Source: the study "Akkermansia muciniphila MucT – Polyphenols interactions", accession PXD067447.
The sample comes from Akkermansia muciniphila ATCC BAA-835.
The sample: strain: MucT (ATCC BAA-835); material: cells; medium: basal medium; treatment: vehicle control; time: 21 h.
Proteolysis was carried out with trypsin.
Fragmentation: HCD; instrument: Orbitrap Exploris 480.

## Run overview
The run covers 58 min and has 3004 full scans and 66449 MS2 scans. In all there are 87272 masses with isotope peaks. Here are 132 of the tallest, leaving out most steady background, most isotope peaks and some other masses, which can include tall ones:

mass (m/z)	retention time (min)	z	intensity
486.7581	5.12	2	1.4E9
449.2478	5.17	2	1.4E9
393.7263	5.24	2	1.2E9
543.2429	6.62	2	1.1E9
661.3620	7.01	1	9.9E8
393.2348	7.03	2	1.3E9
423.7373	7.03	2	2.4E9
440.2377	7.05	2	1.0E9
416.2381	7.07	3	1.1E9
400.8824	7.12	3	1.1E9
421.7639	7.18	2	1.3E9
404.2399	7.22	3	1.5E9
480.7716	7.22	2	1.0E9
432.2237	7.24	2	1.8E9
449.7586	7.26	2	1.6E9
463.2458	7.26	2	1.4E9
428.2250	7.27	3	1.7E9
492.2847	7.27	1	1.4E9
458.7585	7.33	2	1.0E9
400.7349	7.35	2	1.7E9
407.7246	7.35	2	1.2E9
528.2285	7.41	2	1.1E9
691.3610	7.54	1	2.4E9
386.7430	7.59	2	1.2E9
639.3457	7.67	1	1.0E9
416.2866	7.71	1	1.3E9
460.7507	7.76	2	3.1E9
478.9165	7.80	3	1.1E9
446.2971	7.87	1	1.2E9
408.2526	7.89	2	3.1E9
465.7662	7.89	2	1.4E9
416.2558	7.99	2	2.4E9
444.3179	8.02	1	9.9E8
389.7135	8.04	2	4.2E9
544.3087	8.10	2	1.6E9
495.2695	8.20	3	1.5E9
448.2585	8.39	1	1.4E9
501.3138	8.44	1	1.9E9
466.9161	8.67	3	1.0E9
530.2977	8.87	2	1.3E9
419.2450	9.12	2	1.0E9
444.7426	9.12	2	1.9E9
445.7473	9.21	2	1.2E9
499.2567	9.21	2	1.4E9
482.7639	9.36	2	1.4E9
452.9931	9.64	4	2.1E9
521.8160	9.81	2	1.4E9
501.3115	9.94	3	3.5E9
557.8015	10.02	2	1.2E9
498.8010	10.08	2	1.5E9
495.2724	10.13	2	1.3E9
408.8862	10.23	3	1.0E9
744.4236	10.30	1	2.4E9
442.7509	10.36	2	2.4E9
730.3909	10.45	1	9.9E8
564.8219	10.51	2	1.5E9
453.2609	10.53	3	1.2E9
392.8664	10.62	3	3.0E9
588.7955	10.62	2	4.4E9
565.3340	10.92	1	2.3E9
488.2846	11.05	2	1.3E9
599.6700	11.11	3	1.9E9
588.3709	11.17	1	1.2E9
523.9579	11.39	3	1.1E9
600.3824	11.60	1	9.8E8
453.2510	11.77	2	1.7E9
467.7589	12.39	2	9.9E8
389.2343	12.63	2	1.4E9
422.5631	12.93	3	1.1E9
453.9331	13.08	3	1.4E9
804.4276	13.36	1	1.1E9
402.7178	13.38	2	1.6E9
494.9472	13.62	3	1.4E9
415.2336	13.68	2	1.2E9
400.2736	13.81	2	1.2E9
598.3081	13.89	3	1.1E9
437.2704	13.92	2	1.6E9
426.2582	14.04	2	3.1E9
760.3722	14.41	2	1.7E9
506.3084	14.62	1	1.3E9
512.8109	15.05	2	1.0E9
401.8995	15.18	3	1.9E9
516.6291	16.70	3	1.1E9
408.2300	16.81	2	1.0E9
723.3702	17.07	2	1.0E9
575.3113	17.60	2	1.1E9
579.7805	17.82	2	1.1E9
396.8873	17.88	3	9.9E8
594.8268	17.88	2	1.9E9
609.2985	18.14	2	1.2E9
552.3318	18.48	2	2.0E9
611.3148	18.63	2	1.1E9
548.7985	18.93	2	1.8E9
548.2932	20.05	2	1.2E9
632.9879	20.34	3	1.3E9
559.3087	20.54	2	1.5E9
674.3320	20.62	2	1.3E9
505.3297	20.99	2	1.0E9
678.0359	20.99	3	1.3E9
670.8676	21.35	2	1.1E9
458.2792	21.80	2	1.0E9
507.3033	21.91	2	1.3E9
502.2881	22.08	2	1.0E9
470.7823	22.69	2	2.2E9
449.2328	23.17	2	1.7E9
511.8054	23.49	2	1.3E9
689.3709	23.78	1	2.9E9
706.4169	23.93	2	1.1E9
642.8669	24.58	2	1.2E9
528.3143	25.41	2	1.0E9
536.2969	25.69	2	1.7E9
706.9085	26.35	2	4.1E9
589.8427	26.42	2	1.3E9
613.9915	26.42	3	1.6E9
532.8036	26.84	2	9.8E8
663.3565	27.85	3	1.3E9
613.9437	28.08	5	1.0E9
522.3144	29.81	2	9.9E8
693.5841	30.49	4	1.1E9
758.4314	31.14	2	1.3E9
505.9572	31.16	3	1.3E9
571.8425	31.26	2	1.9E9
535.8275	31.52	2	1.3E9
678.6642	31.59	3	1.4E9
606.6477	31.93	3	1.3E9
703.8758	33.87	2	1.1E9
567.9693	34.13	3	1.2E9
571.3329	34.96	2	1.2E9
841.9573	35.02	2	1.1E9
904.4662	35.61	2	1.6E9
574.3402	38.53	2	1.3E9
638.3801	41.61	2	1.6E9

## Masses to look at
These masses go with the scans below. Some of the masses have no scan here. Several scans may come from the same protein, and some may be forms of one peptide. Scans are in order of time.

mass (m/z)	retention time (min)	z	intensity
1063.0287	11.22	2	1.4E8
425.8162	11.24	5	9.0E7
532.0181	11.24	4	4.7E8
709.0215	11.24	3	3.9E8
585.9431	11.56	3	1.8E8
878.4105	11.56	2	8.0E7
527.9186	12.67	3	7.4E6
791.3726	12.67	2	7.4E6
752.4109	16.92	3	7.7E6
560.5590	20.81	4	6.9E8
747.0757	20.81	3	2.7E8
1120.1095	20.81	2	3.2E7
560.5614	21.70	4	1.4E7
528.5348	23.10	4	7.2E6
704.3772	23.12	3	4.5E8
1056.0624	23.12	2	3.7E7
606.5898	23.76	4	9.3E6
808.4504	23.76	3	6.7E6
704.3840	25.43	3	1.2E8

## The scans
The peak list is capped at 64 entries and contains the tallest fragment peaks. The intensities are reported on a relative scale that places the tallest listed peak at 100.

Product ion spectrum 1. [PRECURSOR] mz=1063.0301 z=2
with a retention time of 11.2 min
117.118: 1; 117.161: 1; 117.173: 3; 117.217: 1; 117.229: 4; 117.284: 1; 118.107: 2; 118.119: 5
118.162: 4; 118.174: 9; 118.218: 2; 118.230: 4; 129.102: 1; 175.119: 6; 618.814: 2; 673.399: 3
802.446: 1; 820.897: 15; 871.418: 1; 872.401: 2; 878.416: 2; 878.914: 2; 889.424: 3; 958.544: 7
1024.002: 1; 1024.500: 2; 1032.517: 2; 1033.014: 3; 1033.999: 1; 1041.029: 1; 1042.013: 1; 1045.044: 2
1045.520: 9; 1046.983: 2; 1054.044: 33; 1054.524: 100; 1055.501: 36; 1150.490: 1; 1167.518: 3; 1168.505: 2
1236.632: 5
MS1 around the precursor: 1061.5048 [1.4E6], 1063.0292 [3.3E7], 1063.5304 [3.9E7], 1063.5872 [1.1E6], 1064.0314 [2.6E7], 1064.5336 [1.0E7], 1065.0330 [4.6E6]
Fragment annotation: 1054.524: prec-NH3²⁺; 820.897: y13²⁺; 958.544: y7; 175.119: y1; 1236.632: y9; 889.424: b8; 1167.518: b10; 673.399: y5; 878.914: y14²⁺ M+1; 618.814: y9²⁺; 872.401: b8-NH3; 878.416: y14²⁺; 1150.490: b10-NH3; 802.446: y6; 871.418: b8-H2O
Peptide call: QIKDTTSDYDREKLQER 0.90

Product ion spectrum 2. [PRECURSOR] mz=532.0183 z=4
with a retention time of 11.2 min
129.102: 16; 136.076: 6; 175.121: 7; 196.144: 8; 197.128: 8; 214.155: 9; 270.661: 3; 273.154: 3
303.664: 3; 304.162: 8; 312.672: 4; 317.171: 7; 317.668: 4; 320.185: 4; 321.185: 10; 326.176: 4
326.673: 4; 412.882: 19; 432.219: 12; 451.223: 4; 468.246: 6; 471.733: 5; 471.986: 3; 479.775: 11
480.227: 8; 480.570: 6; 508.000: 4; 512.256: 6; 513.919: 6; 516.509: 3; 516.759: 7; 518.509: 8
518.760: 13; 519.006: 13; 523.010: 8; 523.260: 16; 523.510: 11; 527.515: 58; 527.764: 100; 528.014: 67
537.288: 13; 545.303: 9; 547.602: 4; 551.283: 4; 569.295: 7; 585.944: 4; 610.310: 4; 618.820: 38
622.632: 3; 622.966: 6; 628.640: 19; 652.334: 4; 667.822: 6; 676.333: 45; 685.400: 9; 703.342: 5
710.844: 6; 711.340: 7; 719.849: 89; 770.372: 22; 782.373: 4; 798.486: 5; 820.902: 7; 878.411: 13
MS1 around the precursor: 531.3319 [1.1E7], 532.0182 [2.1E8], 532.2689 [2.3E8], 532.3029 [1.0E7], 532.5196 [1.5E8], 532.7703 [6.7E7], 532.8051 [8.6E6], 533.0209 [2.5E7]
The same neutral mass as scan 1, in a different charge state and at about the same time. The peaks in common include scan 1's y1, y9²⁺, y13²⁺ and y14²⁺.
Fragment annotation: 527.764: prec-NH3⁴⁺; 719.849: y11²⁺; 528.014: prec-NH3⁴⁺ M+1; 527.515: prec-H2O⁴⁺; 676.333: y10²⁺; 618.820: y9²⁺; 770.372: y12²⁺; 412.882: y9³⁺; 628.640: y15³⁺; 878.411: y14²⁺; 537.288: y8²⁺; 432.219: y3; 479.775: y7²⁺; 545.303: y4; 214.155: a2; 304.162: y2; 820.902: y13²⁺; 711.340: y11-NH3²⁺; 175.121: y1; 569.295: b5-NH3; 513.919: y12³⁺; 468.246: b4-NH3; 667.822: y10-NH3²⁺; 136.076: Y immonium; 710.844: y11-H2O²⁺; 471.733: y15⁴⁺; 547.602: y13³⁺; 585.944: y14³⁺; 320.185: y7³⁺; 782.373: b13-NH3²⁺; 610.310: y9-NH3²⁺; 451.223: y10³⁺; 273.154: y4²⁺; 471.986: y15⁴⁺ M+1
Peptide call: QIKDTTSDYDREKLQER 0.99

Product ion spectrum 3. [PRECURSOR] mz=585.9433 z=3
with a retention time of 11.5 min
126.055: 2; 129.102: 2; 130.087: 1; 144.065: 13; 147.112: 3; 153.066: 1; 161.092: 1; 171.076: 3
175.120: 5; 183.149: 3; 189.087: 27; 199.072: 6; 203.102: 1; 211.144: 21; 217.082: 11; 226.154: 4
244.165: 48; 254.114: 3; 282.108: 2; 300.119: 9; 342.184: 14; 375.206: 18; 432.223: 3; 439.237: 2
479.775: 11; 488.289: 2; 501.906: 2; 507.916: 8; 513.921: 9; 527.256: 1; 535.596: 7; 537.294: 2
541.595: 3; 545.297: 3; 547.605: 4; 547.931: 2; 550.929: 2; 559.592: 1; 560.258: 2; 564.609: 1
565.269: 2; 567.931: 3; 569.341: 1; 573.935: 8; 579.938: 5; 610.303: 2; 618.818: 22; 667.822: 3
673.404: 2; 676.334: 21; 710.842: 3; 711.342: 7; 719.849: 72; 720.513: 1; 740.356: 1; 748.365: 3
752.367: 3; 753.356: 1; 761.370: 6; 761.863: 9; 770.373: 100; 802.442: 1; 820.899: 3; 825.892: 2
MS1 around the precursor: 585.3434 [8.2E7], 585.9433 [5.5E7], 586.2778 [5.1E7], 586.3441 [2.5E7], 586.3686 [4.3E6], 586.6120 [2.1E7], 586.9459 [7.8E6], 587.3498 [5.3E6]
Against scan 2, the neutral mass is about 369.24 Da lighter. The peaks in common include that scan's y8²⁺, y9²⁺, y10²⁺, y11²⁺, y12²⁺, y12³⁺, y13²⁺ and y13³⁺.
Fragment annotation: 770.373: y12²⁺; 719.849: y11²⁺; 189.087: a2; 618.818: y9²⁺; 676.334: y10²⁺; 479.775: y7²⁺; 217.082: b2; 513.921: y12³⁺; 761.863: y12-NH3²⁺; 300.119: b3-H2O; 711.342: y11-NH3²⁺; 761.370: y12-H2O²⁺; 199.072: b2-H2O; 175.120: y1; 579.938: prec-H2O³⁺; 547.605: y13³⁺; 710.842: y11-H2O²⁺; 820.899: y13²⁺; 667.822: y10-NH3²⁺; 432.223: y3; 610.303: y9-NH3²⁺; 537.294: y8²⁺; 673.404: y5; 203.102: int TT; 802.442: y6
Peptide call: DTTSDYDREKLQER 0.99

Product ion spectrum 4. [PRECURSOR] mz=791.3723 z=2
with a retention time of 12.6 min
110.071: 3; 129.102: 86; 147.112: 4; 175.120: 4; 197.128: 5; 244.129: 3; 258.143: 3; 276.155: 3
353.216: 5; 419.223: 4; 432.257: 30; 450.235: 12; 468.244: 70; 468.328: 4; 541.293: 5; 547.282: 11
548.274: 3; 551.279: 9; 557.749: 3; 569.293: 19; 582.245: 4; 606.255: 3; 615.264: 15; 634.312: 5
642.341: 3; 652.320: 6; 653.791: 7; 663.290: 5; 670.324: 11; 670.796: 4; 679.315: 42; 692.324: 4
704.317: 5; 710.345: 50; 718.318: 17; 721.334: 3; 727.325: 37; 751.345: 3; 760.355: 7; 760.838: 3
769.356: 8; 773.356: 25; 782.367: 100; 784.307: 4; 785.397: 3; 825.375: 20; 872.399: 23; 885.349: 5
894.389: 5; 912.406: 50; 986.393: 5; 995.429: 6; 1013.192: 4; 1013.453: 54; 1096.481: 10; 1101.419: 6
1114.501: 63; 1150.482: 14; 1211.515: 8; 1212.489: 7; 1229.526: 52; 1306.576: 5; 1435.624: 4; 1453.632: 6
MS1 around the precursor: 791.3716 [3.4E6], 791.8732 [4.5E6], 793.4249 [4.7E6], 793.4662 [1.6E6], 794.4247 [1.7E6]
Fragment annotation: 782.367: prec-H2O²⁺; 129.102: y1-H2O; 468.244: b4; 1114.501: y9; 1013.453: y8; 1229.526: y10; 912.406: y7; 710.345: y5; 679.315: y11²⁺; 432.257: y3; 872.399: b8; 825.375: y6; 569.293: b5; 718.318: b12²⁺; 615.264: y10²⁺; 1150.482: b10; 450.235: b4-H2O; 547.282: y4; 1096.481: y9-H2O; 551.279: b5-H2O; 1211.515: y10-H2O; 1212.489: y10-NH3; 653.791: b11²⁺; 652.320: b6-H2O; 995.429: y8-H2O; 541.293: a5; 197.128: a2; 894.389: y7-H2O; 353.216: b3; 1306.576: b11; 670.796: y11-NH3²⁺; 1435.624: b12; 692.324: y5-H2O; 147.112: y1; 258.143: y2-H2O; 244.129: int KD; 276.155: y2; 557.749: y9²⁺; 606.255: y10-H2O²⁺
Peptide call: (-17.03)-QIKDTTSDYDREK 0.99

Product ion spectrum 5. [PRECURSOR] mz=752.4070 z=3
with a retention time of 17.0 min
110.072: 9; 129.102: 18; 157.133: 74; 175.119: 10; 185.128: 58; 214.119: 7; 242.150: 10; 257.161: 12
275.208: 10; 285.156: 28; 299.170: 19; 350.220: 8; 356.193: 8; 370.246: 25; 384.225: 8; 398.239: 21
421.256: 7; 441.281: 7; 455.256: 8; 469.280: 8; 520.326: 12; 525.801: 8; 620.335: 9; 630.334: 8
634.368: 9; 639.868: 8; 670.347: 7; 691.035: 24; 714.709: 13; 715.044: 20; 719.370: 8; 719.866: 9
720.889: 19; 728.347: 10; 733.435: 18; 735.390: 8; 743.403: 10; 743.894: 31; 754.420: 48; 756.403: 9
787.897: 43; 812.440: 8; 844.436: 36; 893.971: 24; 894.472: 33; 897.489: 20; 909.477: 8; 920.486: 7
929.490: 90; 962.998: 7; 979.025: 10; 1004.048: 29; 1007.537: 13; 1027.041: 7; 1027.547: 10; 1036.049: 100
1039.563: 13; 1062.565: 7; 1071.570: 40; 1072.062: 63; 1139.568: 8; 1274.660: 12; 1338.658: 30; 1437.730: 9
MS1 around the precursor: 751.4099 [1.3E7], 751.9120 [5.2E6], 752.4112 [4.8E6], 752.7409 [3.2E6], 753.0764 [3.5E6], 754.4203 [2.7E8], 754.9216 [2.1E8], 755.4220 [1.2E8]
Fragment annotation: 1036.049: y20²⁺; 929.490: y17²⁺; 157.133: a2; 185.128: b2; 787.897: y14²⁺; 1071.570: y21²⁺; 844.436: y15²⁺; 894.472: y16²⁺ M+1; 1338.658: y12; 1004.048: y20-CH4SO²⁺; 285.156: int AGGV; 370.246: a5; 893.971: y16²⁺; 691.035: y20³⁺; 398.239: b5; 897.489: y17-CH4SO²⁺; 715.044: y21³⁺ M+1; 299.170: b4; 129.102: y1-H2O; 1007.537: y19²⁺; 714.709: y21³⁺; 1039.563: y21-CH4SO²⁺; 1274.660: y12-CH4SO; 242.150: b3; 275.208: y2; 1027.547: y20-NH3²⁺; 979.025: y18²⁺; 110.072: H immonium; 719.866: y13²⁺ M+1; 1437.730: y13; 719.370: y13²⁺; 469.280: b6; 350.220: int VIH; 812.440: y15-CH4SO²⁺; 909.477: y7; 1139.568: y9; 214.119: int GGV; 441.281: a6; 1027.041: y20-H2O²⁺; 920.486: y17-H2O²⁺; 421.256: int AVIH; 1062.565: y21-H2O²⁺
Peptide call: LAGGVAVIHVGAATETEM(+15.99)KEKK 0.99

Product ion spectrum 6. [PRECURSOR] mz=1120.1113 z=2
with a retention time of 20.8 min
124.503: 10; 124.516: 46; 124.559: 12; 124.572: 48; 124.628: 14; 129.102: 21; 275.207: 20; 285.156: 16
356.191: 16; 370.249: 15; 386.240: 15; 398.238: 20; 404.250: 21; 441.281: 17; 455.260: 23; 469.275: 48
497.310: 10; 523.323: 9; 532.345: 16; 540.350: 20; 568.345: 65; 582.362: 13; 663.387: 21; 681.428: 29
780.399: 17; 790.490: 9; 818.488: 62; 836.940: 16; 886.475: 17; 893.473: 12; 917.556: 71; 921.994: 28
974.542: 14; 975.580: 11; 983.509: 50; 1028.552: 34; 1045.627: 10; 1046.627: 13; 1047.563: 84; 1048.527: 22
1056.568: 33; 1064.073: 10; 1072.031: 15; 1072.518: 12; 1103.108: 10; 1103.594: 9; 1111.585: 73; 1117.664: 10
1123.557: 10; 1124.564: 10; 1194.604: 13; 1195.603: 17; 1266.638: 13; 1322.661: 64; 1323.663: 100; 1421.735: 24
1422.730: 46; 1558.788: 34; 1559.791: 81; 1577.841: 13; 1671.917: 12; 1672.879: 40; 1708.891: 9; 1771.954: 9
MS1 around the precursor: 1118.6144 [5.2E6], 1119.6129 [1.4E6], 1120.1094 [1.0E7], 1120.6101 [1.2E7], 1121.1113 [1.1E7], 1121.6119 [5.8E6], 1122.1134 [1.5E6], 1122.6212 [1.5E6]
Against scan 5, this peptide measures about 15.99 Da lighter. Recurring here: scan 5's b5, b6 and y2. Moved by the same mass: scan 5's y7 to 893.473, y9 to 1123.557, y12 to 1322.661, y13 to 1421.735.
Fragment annotation: 1323.663: y12 M+1; 1111.585: prec-NH3²⁺; 917.556: b10; 568.345: b7; 1322.661: y12; 818.488: b9; 469.275: b6; 1558.788: y14; 681.428: b8; 1421.735: y13; 129.102: y1-H2O; 404.250: y3; 663.387: y5; 540.350: a7; 398.238: b5; 275.207: y2; 441.281: a6; 1195.603: y10 M+1; 285.156: int AGGV; 532.345: y4; 386.240: y3-H2O; 1194.604: y10; 893.473: y7; 1124.564: y9 M+1; 1123.557: y9; 790.490: a9
Peptide call: LAGGVAVIHVGAATETEMKEKK 0.99

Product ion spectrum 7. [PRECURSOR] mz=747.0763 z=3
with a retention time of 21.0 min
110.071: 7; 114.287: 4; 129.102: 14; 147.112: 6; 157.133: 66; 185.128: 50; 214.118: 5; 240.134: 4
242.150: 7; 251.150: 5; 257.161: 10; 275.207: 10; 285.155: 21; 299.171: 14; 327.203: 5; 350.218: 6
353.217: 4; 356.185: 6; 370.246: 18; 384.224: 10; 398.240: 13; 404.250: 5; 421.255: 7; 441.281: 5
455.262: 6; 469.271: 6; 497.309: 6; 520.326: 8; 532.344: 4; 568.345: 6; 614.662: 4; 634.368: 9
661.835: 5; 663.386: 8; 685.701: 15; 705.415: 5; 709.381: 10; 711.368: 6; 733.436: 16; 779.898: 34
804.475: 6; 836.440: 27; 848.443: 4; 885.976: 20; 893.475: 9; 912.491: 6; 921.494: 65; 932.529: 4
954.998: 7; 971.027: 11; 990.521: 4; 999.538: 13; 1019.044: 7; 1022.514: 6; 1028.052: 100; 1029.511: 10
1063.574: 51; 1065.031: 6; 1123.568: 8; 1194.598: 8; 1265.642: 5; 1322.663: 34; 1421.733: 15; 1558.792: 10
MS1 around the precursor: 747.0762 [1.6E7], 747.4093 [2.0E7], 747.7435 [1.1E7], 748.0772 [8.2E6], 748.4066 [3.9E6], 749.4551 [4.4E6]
Same neutral mass as scan 6, at another charge and at about the same time. Recurring here: scan 6's y4, y5, y7, y9, y10, y12, y13 and y14.
Fragment annotation: 1028.052: y20²⁺; 157.133: a2; 921.494: y17²⁺; 1063.574: y21²⁺; 185.128: b2; 1322.663: y12; 779.898: y14²⁺; 836.440: y15²⁺; 285.155: int AGGV; 885.976: y16²⁺; 370.246: a5; 685.701: y20³⁺; 1421.733: y13; 129.102: y1-H2O; 299.171: b4; 999.538: y19²⁺; 398.240: b5; 971.027: y18²⁺; 275.207: y2; 1558.792: y14; 709.381: y21³⁺; 893.475: y7; 1194.598: y10; 1123.568: y9; 663.386: y5; 1019.044: y20-H2O²⁺; 110.071: H immonium; 242.150: b3; 421.255: int AVIH; 568.345: b7; 711.368: y13²⁺; 350.218: int VIH; 1022.514: y8; 147.112: y1; 912.491: y17-H2O²⁺; 214.118: int GGV; 404.250: y3; 661.835: y12²⁺; 1265.642: y11; 327.203: int GVAV; 251.150: int IH; 532.344: y4
Peptide call: LAGGVAVIHVGAATETEMKEKK 0.99

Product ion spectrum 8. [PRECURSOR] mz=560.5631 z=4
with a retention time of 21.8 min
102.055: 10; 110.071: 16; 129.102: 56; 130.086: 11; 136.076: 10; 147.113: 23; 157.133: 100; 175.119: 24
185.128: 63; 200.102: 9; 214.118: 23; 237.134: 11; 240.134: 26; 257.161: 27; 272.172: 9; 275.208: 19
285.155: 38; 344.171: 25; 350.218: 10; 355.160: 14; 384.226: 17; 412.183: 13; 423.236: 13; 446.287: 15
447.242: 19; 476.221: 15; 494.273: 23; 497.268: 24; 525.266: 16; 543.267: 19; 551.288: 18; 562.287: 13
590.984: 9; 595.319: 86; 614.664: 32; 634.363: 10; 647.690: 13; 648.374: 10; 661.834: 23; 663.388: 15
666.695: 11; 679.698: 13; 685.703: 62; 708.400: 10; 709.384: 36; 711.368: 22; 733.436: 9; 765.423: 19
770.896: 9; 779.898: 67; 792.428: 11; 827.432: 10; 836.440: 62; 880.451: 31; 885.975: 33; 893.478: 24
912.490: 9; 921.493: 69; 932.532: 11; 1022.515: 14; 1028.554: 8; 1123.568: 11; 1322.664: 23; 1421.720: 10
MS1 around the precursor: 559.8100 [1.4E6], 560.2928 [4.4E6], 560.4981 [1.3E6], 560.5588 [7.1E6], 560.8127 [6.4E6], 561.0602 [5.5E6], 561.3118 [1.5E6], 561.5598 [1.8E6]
Same neutral mass as scan 6, in a different charge state. Recurring here: scan 6's y2, y5, y7, y9, y12 and y13.
Fragment annotation: 157.133: a2; 921.493: y17²⁺; 779.898: y14²⁺; 185.128: b2; 836.440: y15²⁺; 685.703: y20³⁺; 129.102: y1-H2O; 285.155: int AGGV; 709.384: y21³⁺; 885.975: y16²⁺; 614.664: y17³⁺; 893.478: y7; 214.118: int GGV; 1322.664: y12; 147.113: y1; 661.834: y12²⁺; 711.368: y13²⁺; 275.208: y2; 447.242: y7²⁺; 110.071: H immonium; 663.388: y5; 1022.515: y8; 562.287: y9²⁺; 647.690: y18³⁺; 130.086: y1-NH3; 666.695: y19³⁺; 792.428: y6; 1123.568: y9; 237.134: int HV; 102.055: E immonium; 1421.720: y13; 827.432: y15-H2O²⁺; 350.218: int VIH; 590.984: y16³⁺; 770.896: y14-H2O²⁺; 912.490: y17-H2O²⁺; 200.102: int GAA
Peptide call: LAGGVAVIHVGAATETEMKEKK 0.90

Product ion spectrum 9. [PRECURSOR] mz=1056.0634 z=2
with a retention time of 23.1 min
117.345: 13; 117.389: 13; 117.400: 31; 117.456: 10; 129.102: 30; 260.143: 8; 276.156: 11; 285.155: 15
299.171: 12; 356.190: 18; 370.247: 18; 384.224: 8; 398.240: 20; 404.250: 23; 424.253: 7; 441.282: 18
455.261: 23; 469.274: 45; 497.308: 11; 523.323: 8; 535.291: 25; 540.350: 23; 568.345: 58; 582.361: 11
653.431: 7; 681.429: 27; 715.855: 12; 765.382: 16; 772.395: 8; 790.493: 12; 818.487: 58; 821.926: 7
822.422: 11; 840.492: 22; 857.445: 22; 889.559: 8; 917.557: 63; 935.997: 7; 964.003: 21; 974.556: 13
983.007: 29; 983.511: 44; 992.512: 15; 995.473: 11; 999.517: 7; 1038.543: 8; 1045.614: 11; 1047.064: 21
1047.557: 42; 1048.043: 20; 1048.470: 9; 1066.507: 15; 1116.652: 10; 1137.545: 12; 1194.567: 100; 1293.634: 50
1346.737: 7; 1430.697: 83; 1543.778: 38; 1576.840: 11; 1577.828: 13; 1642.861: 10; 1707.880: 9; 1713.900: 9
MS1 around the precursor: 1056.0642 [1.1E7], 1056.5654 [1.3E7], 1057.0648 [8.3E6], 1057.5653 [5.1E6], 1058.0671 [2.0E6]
Compared with scan 7, the neutral mass is about 128.09 Da lighter. The peaks in common include scan 7's b4, b5 and b7. Shifted by that mass: that scan's y3 to 276.156 (y2 here), y4 to 404.250 (y3 here), y5 to 535.291 (y4 here), y7 to 765.382 (y6 here), y9 to 995.473 (y8 here).
Fragment annotation: 1194.567: y11; 1430.697: y13; 917.557: b10; 818.487: b9; 568.345: b7; 1293.634: y12; 469.274: b6; 983.511: b20²⁺ M+1; 1047.557: prec-NH3²⁺; 1543.778: y14; 129.102: y1-H2O; 983.007: b20²⁺; 681.429: b8; 535.291: y4; 540.350: a7; 404.250: y3; 857.445: y16²⁺; 1047.064: prec-H2O²⁺; 964.003: y19²⁺; 398.240: b5; 370.247: a5; 441.282: a6; 765.382: y6; 285.155: int AGGV; 1066.507: y9; 790.493: a9; 715.855: y13²⁺; 1137.545: y10; 299.171: b4; 822.422: y15²⁺ M+1; 276.156: y2; 1045.614: b12; 995.473: y8; 1576.840: b17; 1116.652: b13; 1707.880: b18; 260.143: int MK; 889.559: a10; 772.395: y14²⁺; 821.926: y15²⁺; 999.517: y20²⁺; 1346.737: b15; 653.431: a8
Peptide call: LAGGVAVIHVGAATETEMKEK 0.99

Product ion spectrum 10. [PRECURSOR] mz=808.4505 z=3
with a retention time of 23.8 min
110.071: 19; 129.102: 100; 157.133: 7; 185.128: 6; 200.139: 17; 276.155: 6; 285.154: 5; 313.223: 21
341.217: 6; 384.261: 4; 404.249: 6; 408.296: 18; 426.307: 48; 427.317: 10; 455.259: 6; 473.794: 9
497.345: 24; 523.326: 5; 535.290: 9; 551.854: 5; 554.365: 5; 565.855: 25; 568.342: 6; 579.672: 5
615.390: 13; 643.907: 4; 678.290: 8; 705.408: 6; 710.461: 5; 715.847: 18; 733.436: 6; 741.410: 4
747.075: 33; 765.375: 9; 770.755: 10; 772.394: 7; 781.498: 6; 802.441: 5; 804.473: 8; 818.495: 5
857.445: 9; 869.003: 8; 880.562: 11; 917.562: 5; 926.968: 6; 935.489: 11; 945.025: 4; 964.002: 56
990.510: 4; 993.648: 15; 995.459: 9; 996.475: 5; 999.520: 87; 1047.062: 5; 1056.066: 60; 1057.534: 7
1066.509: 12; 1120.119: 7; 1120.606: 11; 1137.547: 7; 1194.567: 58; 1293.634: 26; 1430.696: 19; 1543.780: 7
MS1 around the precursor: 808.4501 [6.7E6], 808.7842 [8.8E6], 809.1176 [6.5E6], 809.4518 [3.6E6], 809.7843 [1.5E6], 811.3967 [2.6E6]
Against scan 9, this peptide measures about 312.22 Da heavier. The peaks in common include that scan's y12, y13, y13²⁺, y14, y14²⁺, y16²⁺, y19²⁺ and y20²⁺. Shifted by that mass: that scan's b5 to 710.461 (b8 here), b6 to 781.498 (b9 here), b7 to 880.562 (b10 here), b8 to 993.648 (b11 here).
Fragment annotation: 129.102: y1-H2O; 999.520: y20²⁺; 1056.066: y21²⁺; 1194.567: y11; 964.002: y19²⁺; 426.307: b4; 747.075: y22³⁺; 1293.634: y12; 565.855: b12²⁺; 497.345: b5; 313.223: b3; 110.071: H immonium; 1430.696: y13; 408.296: b4-H2O; 715.847: y13²⁺; 200.139: int AK; 993.648: b11; 615.390: b13²⁺; 1066.509: y9; 880.562: b10; 935.489: y18²⁺; 770.755: y23³⁺; 765.375: y6; 535.290: y4; 857.445: y16²⁺; 1120.119: y22²⁺; 1543.780: y14; 1137.547: y10; 157.133: a2; 772.394: y14²⁺; 404.249: y3; 276.155: y2; 185.128: b2; 781.498: b9; 926.968: y18-NH3²⁺; 1047.062: y21-H2O²⁺; 802.441: prec-H2O³⁺; 554.365: b6; 710.461: b8; 285.154: int AGGV; 384.261: int AKLA; 990.510: y20-H2O²⁺; 945.025: b20²⁺
Peptide call: LAKLAGGVAVIHVGAATETEMKEK 0.99

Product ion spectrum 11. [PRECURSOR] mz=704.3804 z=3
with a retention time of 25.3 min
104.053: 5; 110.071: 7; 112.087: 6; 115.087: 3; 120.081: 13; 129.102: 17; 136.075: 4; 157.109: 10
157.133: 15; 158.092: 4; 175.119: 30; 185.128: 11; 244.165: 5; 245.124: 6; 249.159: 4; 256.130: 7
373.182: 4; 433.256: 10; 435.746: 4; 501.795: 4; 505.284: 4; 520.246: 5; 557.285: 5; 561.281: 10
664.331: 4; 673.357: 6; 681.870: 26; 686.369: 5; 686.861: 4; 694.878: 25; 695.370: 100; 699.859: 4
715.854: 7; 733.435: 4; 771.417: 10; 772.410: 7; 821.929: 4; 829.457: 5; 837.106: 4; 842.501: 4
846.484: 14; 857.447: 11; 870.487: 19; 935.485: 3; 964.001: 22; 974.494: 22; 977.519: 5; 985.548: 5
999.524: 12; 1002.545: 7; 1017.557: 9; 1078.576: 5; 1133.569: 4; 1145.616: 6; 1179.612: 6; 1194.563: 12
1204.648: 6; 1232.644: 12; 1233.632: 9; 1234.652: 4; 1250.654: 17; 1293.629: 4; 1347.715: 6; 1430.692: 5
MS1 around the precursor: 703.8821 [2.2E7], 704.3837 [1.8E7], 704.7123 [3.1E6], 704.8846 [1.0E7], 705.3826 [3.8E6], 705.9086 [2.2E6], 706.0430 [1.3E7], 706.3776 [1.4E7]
Same neutral mass as scan 9, in a different charge state, but 2 min later. The peaks in common include scan 9's y11, y12, y13, y13²⁺, y15²⁺, y16²⁺, y19²⁺ and y20²⁺.
Fragment annotation: 964.001: y19²⁺; 974.494: b20-NH3²⁺; 129.102: y1-H2O; 157.133: a2; 1194.563: y11; 999.524: y20²⁺; 857.447: y16²⁺; 185.128: b2; 715.854: y13²⁺; 110.071: H immonium; 1430.692: y13; 104.053: M immonium; 1293.629: y12; 821.929: y15²⁺; 664.331: y5; 935.485: y18²⁺
Peptide call: LAGGVAVIHVGAATETEMKEK 0.90
Another precursor seems to contribute: RATTMPLVFQSR (2+, m/z 703.88): 175.119: y1; 561.281: b5; 771.417: b7; 846.484: y7; 870.487: b8; 977.519: y8; 1017.557: b9; 1078.576: y9; 1145.616: b10; 1179.612: y10; 1232.644: b11; 1250.654: y11

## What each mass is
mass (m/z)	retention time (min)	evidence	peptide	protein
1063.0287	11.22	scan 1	QIKDTTSDYDREKLQER	groEL
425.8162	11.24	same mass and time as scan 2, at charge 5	QIKDTTSDYDREKLQER	groEL
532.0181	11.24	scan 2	QIKDTTSDYDREKLQER	groEL
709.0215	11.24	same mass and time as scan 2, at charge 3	QIKDTTSDYDREKLQER	groEL
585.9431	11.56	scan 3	DTTSDYDREKLQER	groEL
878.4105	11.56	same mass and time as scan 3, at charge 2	DTTSDYDREKLQER	groEL
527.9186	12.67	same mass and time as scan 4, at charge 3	(-17.03)-QIKDTTSDYDREK	groEL
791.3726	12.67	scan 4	(-17.03)-QIKDTTSDYDREK	groEL
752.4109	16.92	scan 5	LAGGVAVIHVGAATETEM(+15.99)KEKK	groEL
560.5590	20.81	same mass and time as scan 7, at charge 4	LAGGVAVIHVGAATETEMKEKK	groEL
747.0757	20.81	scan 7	LAGGVAVIHVGAATETEMKEKK	groEL
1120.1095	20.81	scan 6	LAGGVAVIHVGAATETEMKEKK	groEL
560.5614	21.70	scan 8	LAGGVAVIHVGAATETEMKEKK	groEL
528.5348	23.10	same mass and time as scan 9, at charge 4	LAGGVAVIHVGAATETEMKEK	groEL
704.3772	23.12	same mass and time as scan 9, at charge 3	LAGGVAVIHVGAATETEMKEK	groEL
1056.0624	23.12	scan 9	LAGGVAVIHVGAATETEMKEK	groEL
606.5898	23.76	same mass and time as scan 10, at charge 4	LAKLAGGVAVIHVGAATETEMKEK	groEL
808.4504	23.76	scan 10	LAKLAGGVAVIHVGAATETEMKEK	groEL
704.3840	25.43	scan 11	LAGGVAVIHVGAATETEMKEK	groEL

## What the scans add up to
- Scans 1, 2, 3, 4, 5, 6, 7, 8, 9, 10 and 11: 6 peptides of Chaperonin GroEL (groEL, B2UKV8). These scans cover residues 351-392 of its 550 residues.